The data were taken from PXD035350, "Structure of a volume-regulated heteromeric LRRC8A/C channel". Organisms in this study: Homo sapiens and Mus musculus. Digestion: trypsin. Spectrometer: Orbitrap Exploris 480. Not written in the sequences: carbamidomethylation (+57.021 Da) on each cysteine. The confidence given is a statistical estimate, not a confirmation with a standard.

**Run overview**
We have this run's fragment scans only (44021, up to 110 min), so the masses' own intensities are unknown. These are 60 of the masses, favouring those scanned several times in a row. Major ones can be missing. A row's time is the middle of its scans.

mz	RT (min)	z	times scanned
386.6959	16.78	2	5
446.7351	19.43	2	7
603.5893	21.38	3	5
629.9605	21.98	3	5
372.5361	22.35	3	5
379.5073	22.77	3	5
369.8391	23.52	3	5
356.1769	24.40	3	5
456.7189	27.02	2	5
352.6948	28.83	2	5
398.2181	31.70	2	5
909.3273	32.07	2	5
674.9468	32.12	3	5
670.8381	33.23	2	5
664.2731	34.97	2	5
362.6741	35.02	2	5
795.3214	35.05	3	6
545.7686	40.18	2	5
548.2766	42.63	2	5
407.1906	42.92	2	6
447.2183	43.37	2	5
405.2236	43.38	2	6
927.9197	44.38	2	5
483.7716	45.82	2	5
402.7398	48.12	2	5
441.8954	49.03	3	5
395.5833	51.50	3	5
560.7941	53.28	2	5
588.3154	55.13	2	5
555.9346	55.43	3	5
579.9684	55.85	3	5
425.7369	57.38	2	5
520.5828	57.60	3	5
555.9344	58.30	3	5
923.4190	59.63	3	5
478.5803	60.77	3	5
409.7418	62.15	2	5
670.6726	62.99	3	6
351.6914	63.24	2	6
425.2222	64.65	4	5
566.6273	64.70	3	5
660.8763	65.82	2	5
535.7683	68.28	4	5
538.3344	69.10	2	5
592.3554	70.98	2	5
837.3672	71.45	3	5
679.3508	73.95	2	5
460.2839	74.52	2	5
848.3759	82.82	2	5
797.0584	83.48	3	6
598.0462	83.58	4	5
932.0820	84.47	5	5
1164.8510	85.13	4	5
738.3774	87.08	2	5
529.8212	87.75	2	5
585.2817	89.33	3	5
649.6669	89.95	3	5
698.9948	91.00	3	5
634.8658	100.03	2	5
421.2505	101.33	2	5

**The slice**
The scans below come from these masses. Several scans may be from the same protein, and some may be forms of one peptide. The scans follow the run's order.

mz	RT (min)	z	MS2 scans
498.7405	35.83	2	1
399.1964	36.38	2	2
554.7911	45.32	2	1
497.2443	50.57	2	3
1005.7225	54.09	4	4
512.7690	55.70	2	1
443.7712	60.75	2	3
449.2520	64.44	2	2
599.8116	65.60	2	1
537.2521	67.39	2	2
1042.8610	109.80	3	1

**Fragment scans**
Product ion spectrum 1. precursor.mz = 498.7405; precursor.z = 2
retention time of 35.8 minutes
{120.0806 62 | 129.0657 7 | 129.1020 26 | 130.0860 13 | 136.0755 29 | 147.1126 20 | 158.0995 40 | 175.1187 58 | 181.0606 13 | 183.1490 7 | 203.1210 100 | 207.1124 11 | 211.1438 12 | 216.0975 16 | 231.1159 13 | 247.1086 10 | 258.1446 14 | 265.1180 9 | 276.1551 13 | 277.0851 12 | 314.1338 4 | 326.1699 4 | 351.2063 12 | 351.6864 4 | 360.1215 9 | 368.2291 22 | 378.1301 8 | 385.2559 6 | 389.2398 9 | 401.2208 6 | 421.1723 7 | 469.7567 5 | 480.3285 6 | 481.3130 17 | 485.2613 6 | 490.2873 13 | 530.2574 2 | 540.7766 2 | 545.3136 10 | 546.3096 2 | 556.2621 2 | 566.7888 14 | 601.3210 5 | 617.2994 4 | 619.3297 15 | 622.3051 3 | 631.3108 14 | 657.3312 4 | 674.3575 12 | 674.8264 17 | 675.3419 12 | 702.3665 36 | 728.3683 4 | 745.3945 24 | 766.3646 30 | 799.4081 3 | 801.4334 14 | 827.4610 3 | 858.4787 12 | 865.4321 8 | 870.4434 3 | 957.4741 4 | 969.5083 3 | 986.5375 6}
Best match: MVM(+15.99)ETIEK
Certainty: 99%
Lower-ranked matches: none
What each peak is: y1+ (147.11), y2+ (276.16), y3+ (389.24), y4+ (490.29), y5+ (619.33), y6+ (766.36), y7+ (865.43), b2+ (231.12), y1-H2O+ (129.10), y1-NH3+ (130.09), y2-H2O+ (258.14), y5-H2O+ (601.32), y6-CH4SO+ (702.37), y7-CH4SO+ (801.43), b6-CH4SO+ (657.33), a2+ (203.12), int(M(+15.99)ET-H2O) (360.12), int(M(+15.99)ET) (378.13)
Probably co-isolated: SQYEQLAEQNRK (3+), giving b2+ (216.10), y4+ (545.31), y5+ (674.36), y6+ (745.39), y7+ (858.48), y8+ (986.54)

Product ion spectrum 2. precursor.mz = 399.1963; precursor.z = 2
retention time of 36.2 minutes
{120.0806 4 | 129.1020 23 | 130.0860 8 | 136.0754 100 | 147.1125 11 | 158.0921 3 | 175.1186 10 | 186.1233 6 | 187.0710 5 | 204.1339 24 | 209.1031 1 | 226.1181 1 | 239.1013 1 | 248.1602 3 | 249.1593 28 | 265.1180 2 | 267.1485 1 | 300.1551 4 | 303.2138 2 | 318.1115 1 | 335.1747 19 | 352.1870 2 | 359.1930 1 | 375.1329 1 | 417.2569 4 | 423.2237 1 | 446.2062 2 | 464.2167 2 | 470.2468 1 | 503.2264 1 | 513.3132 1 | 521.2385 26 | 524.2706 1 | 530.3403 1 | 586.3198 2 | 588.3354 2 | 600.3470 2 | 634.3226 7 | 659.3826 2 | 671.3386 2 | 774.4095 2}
Best match: YIGEMGK
Certainty: 99%
Lower-ranked matches: none
What each peak is: y1+ (147.11), y2+ (204.13), y3+ (335.17), y4+ (464.22), y5+ (521.24), y6+ (634.32), y1-H2O+ (129.10), y1-NH3+ (130.09), y2-H2O+ (186.12), y4-H2O+ (446.21), y5-H2O+ (503.23), a2+ (249.16), int(GE) (187.07), int(IGE) (300.16), int(GEM) (318.11), int(GEMG) (375.13), immonium Y (136.08)

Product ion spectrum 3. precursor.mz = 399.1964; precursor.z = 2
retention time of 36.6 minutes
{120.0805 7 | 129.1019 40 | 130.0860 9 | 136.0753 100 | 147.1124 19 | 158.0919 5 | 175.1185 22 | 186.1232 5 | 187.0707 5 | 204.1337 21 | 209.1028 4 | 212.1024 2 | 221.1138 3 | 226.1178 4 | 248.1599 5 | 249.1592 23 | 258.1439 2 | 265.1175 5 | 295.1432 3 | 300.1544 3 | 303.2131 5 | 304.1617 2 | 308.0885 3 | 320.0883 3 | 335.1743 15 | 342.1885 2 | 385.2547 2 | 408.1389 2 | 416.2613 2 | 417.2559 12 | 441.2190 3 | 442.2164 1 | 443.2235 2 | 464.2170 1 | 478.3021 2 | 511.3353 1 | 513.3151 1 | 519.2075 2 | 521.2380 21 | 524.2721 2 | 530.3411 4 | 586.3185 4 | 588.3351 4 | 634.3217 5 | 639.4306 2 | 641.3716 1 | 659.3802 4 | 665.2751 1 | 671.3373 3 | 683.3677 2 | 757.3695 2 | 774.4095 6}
Same precursor as scan 2 and at about the same time. Recurring here: that scan's y1+, y2+, y3+, y4+, y5+ and y6+.
Best match: YIGEMGK
Certainty: 99%
Lower-ranked matches: none
What each peak is: y1+ (147.11), y2+ (204.13), y3+ (335.17), y4+ (464.22), y5+ (521.24), y6+ (634.32), y1-H2O+ (129.10), y1-NH3+ (130.09), y2-H2O+ (186.12), a2+ (249.16), int(GE) (187.07), int(IGE) (300.15), immonium Y (136.08)

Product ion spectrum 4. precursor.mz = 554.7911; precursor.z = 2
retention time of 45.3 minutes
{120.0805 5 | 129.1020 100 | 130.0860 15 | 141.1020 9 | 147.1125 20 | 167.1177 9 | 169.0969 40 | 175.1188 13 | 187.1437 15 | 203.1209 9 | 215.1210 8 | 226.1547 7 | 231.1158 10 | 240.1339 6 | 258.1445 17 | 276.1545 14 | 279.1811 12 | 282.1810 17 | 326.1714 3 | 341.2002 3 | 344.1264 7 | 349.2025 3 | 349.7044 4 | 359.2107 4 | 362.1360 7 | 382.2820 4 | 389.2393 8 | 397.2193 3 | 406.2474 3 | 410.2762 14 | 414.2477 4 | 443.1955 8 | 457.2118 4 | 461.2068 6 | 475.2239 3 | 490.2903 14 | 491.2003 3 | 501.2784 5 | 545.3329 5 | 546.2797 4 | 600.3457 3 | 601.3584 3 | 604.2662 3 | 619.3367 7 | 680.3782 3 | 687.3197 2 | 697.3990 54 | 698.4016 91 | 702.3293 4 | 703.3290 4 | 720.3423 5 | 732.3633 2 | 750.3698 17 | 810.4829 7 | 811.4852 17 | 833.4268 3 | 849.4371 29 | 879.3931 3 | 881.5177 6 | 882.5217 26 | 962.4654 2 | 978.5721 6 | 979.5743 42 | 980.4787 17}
Relative to scan 1, the neutral mass is about 112.10 Da heavier. Shared peaks include scan 1's y1+, y2+, y3+ and y4+.
Best match: KMVMETIEK
Certainty: 99%
Lower-ranked matches: none
What each peak is: y1+ (147.11), y2+ (276.15), y3+ (389.24), y4+ (490.29), y6+ (750.37), y7+ (849.44), y8+ (980.48), b3+ (359.21), b6+ (720.34), b7+ (833.43), b8+ (962.47), y1-H2O+ (129.10), y1-NH3+ (130.09), y2-H2O+ (258.14), y6-H2O+ (732.36), b3-H2O+ (341.20), b6-H2O+ (702.33), parent-NH3++ (546.28), int(MET-H2O) (344.13), int(MET) (362.14), int(VMET) (461.21), int(METI) (475.22), int(MVME) (491.20)
Probably co-isolated: KPALPVSPAAR (2+), giving y1+ (175.12), b2+ (226.15), b4+ (410.28), y4+ (414.25), y5+ (501.28), y6+ (600.35), y7+ (697.40), y8+ (810.48), y9+ (881.52), y10+ (978.57)

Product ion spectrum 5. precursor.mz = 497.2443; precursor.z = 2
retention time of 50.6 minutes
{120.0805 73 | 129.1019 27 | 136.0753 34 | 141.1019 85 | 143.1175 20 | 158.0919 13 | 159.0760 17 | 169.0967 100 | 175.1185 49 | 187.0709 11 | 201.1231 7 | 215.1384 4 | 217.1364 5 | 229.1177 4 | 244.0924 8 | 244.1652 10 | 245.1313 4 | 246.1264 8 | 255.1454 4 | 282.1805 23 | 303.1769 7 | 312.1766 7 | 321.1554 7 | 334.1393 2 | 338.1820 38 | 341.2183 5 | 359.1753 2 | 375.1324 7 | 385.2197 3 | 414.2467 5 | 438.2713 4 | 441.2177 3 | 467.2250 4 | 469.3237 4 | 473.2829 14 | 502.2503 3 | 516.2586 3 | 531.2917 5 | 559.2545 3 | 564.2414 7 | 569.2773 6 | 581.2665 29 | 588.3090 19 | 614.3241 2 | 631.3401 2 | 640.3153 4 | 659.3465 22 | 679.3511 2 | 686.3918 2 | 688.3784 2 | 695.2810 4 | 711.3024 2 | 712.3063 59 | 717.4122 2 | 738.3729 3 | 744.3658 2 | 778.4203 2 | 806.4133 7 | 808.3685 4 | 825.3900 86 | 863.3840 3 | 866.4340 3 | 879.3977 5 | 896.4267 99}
Best match: PALMNEYR
Certainty: 99%
Lower-ranked matches: none
What each peak is: y1+ (175.12), y2+ (338.18), y3+ (467.23), y4+ (581.27), y5+ (712.31), y6+ (825.39), y7+ (896.43), b2+ (169.10), b3+ (282.18), y1-NH3+ (158.09), y2-NH3+ (321.16), y4-NH3+ (564.24), y5-NH3+ (695.28), y6-NH3+ (808.37), y7-NH3+ (879.40), a2+ (141.10), int(LM-CO) (217.14), int(NE) (244.09), int(LM) (245.13), int(LMN) (359.18), int(MNE) (375.13), immonium Y (136.08)

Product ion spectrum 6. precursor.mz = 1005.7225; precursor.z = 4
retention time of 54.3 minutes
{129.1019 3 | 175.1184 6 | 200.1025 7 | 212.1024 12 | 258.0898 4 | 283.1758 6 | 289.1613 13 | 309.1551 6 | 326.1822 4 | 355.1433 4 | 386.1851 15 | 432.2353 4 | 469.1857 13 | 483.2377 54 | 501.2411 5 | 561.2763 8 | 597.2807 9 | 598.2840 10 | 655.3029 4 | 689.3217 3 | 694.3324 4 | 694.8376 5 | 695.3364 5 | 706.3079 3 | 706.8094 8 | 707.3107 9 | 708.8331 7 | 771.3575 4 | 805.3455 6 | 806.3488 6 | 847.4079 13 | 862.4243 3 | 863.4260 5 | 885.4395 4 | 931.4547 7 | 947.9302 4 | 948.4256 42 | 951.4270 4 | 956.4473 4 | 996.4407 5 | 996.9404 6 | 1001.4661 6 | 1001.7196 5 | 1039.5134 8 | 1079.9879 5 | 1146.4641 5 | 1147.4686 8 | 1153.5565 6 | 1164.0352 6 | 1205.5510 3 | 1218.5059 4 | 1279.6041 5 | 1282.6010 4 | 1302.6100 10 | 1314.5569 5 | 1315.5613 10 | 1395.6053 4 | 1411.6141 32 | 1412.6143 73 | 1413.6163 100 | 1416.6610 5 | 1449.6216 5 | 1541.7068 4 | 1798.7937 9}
Best match: no peptide assigned
Some peaks fit a peptide that may have been co-isolated: GGPPCKPPAPEDEDEAWR (2+), giving y1+ (175.12), b3+ (212.10), b4+ (309.16), y3+ (432.24), b5+ (469.19), y4+ (561.28), b6+ (597.28), b7+ (694.33), y6+ (805.35), b9+ (862.42), y9+ (1146.46), y11+ (1314.56), y12+ (1411.61)

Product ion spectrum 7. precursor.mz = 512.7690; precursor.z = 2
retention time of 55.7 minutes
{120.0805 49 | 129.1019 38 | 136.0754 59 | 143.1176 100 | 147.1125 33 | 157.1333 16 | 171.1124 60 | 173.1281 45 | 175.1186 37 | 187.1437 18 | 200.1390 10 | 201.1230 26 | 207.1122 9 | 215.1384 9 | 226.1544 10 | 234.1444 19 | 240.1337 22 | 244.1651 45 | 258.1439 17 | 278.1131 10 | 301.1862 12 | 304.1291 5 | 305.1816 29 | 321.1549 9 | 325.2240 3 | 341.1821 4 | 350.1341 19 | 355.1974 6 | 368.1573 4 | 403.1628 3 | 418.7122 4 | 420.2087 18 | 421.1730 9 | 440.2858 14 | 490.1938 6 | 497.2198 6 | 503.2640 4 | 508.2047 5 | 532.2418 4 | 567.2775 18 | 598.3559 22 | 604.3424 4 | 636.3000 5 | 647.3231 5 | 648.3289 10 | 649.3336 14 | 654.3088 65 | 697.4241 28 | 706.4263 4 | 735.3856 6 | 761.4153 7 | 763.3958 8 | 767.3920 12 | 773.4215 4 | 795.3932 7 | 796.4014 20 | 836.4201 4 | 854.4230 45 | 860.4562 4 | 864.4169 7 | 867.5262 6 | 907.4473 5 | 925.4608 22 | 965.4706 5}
Best match: VASISFDASK
Certainty: 99%
Lower-ranked matches: none
What each peak is: y1+ (147.11), y2+ (234.14), y3+ (305.18), y4+ (420.21), y5+ (567.28), y6+ (654.31), y7+ (767.39), y8+ (854.42), y9+ (925.46), b2+ (171.11), b3+ (258.14), y1-H2O+ (129.10), y6-H2O+ (636.30), y8-H2O+ (836.42), y8-H2O++ (418.71), y9-H2O+ (907.45), b3-H2O+ (240.13), a2+ (143.12), int(SI-CO) (173.13), int(SI) (201.12), int(SFD) (350.13), int(SFDA) (421.17), immonium F (120.08)
Probably co-isolated: TLQEVTEMDSVKR (3+), giving y1+ (175.12), b2+ (215.14), y5+ (604.34), y6+ (735.39), y7+ (864.42), y8+ (965.47)

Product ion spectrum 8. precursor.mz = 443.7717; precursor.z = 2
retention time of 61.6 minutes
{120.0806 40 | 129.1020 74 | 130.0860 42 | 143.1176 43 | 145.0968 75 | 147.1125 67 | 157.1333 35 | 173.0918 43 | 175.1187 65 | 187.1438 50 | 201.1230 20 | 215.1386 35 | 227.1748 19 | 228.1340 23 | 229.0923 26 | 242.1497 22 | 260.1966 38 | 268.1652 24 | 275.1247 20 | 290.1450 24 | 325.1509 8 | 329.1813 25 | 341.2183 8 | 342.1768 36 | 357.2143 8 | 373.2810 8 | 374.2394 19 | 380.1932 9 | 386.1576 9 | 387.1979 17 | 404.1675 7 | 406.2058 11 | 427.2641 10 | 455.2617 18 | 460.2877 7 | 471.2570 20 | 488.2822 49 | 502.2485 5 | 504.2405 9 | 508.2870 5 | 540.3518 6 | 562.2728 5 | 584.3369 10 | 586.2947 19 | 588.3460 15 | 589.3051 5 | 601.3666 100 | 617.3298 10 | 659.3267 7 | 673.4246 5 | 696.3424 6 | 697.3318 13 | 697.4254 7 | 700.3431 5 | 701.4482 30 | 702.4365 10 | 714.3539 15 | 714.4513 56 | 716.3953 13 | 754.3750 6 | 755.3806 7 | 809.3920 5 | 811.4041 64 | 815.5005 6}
Best match: ATLLNNLK
Certainty: 99%
Lower-ranked matches: none
What each peak is: y1+ (147.11), y2+ (260.20), y3+ (374.24), y4+ (488.28), y5+ (601.37), y6+ (714.45), y7+ (815.50), b2+ (173.09), y1-H2O+ (129.10), y1-NH3+ (130.09), y3-NH3+ (357.21), y4-NH3+ (471.26), y5-NH3+ (584.34), y6-NH3+ (697.43), b3-H2O+ (268.17), a2+ (145.10), int(LLN) (341.22), int(LNN) (342.18), int(LLNN) (455.26)

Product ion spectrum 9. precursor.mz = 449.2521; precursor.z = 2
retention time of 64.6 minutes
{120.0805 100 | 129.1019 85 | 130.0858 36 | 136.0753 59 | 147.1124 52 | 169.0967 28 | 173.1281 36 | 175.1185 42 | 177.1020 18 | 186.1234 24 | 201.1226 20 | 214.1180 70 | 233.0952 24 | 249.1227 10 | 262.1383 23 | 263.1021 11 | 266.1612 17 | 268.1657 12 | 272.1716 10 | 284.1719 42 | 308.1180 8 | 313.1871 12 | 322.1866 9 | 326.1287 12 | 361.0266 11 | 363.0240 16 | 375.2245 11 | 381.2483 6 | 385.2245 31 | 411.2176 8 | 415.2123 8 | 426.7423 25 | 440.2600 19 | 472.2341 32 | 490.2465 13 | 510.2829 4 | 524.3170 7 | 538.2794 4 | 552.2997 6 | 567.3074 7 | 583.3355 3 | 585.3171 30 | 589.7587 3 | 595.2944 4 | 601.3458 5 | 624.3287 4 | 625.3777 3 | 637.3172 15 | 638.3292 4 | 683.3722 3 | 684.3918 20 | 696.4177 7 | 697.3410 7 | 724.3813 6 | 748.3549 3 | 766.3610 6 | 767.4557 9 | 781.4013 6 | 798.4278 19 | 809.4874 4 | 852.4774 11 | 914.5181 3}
Best match: VNVIGMHK
Certainty: 99%
Lower-ranked matches: none
What each peak is: y1+ (147.11), y2+ (284.17), y3+ (415.21), y4+ (472.23), y5+ (585.32), y6+ (684.39), y7+ (798.43), b2+ (214.12), b3+ (313.19), y1-H2O+ (129.10), y1-NH3+ (130.09), y2-H2O+ (266.16), y7-NH3+ (781.40), a2+ (186.12), int(GMH) (326.13)

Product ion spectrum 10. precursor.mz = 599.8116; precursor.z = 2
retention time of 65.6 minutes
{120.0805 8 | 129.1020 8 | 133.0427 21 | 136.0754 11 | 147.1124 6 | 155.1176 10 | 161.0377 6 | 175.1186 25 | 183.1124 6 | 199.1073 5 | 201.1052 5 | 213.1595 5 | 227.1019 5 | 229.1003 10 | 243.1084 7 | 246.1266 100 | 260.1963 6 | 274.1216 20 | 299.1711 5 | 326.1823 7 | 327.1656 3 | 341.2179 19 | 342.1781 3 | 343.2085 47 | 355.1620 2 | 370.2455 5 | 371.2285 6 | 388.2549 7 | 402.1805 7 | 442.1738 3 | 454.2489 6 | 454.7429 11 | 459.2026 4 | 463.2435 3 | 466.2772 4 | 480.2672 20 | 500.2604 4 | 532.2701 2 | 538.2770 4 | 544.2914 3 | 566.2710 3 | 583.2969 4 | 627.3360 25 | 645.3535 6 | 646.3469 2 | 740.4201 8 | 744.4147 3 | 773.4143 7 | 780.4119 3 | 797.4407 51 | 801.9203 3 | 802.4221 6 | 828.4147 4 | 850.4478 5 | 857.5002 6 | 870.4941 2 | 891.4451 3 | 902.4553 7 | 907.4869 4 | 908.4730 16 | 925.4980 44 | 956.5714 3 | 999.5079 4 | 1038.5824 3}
Best match: CLQGLFHPAR
Certainty: 99%
Lower-ranked matches: none
What each peak is: y1+ (175.12), y3+ (343.21), y4+ (480.27), y5+ (627.34), y6+ (740.42), y7+ (797.44), y8+ (925.50), y9+ (1038.58), b2+ (274.12), b3+ (402.18), b4+ (459.20), y3-NH3+ (326.18), y4-NH3+ (463.24), y7-NH3+ (780.41), y8-NH3+ (908.47), y8-NH3++ (454.74), b4-NH3+ (442.17), a1+ (133.04), a2+ (246.13), int(LQG) (299.17), immonium F (120.08)

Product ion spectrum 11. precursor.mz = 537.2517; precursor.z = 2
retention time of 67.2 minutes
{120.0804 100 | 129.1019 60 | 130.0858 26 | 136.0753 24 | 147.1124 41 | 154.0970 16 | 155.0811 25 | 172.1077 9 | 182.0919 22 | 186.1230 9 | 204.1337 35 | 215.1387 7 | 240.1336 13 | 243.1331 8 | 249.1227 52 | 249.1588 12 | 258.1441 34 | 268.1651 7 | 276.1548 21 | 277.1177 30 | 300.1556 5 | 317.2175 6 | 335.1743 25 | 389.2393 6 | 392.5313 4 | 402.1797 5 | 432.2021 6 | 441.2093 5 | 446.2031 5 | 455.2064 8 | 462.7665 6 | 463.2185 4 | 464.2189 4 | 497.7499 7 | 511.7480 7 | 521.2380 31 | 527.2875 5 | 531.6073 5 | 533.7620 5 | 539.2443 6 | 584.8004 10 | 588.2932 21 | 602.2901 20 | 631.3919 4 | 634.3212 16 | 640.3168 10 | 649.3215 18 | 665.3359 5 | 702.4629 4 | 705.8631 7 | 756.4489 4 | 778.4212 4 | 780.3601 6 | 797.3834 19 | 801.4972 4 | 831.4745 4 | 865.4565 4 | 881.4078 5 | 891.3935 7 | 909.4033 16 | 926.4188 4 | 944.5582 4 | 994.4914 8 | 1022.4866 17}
Relative to scan 3, the neutral mass is about 276.11 Da heavier. Recurring here: that scan's y1+, y2+, y3+, y4+, y5+ and y6+.
Best match: FEYIGEMGK
Certainty: 99%
Lower-ranked matches: none
What each peak is: y1+ (147.11), y2+ (204.13), y3+ (335.17), y4+ (464.22), y5+ (521.24), y6+ (634.32), y7+ (797.38), y8+ (926.42), b2+ (277.12), y1-H2O+ (129.10), y1-NH3+ (130.09), y2-H2O+ (186.12), y4-H2O+ (446.20), y7-NH3+ (780.36), y8-NH3+ (909.40), y8-NH3++ (455.21), a2+ (249.12), int(IGE) (300.16), int(EYIG) (463.22), immonium F (120.08), immonium Y (136.08)

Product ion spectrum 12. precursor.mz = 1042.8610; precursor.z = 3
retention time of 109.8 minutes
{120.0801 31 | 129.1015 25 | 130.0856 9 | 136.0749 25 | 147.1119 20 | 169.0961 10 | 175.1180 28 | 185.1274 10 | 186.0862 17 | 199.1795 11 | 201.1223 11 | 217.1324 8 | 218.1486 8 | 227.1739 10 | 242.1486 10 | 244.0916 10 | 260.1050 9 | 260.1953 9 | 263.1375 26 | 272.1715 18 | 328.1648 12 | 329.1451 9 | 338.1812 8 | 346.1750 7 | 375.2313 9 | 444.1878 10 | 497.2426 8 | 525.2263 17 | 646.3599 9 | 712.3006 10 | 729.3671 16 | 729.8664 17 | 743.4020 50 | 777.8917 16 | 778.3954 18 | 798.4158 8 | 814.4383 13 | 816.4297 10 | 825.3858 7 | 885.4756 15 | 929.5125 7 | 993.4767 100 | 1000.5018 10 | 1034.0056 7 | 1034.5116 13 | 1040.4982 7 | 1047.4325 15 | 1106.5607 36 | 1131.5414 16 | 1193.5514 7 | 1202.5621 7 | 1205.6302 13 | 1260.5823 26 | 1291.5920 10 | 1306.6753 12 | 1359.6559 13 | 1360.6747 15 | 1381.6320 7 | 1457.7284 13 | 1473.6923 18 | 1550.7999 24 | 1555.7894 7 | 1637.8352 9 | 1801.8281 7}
Relative to scan 5, the neutral mass is about 2133.09 Da heavier. Shared peaks include that scan's y1+, y2+, y5+ and y6+.
Best match: VCTTVAIAIVAETCSPFTVLPALMNEYR
Certainty: 90%
Lower-ranked matches: none
What each peak is: y1+ (175.12), y2+ (338.18), y5+ (712.30), y6+ (825.39), y8+ (993.48), y8++ (497.24), y9+ (1106.56), y10+ (1205.63), y11+ (1306.68), y13+ (1550.80), y14+ (1637.84), b2+ (260.11), b8+ (816.43), b9+ (929.51), b4-H2O+ (444.19), b8-H2O+ (798.42), int(PFT-H2O) (328.16), int(PFT) (346.18), immonium F (120.08), immonium Y (136.07)

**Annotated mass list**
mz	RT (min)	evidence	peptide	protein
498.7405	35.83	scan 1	MVM(+15.99)ETIEK	SF3B1
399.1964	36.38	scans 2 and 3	YIGEMGK	SF3B1
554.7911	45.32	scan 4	KMVMETIEK	SF3B1
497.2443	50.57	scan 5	PALMNEYR	SF3B1
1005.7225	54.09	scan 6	unlabelled	-
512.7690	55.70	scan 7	VASISFDASK	TMEM131
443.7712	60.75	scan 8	ATLLNNLK	SF3B1
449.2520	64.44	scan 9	VNVIGMHK	SF3B1
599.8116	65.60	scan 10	CLQGLFHPAR	SF3B1
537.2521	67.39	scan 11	FEYIGEMGK	SF3B1
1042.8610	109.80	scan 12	VCTTVAIAIVAETCSPFTVLPALMNEYR	SF3B1

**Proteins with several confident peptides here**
- Scans 1, 2, 3, 4, 5, 8, 9, 10, 11 and 12: 9 peptides of Splicing factor 3B subunit 1 (SF3B1, O75533). These scans cover residues 866-874, 1001-1008, 1095-1102, 1110-1137, 1155-1163 and 1250-1259 of its 1304 residues.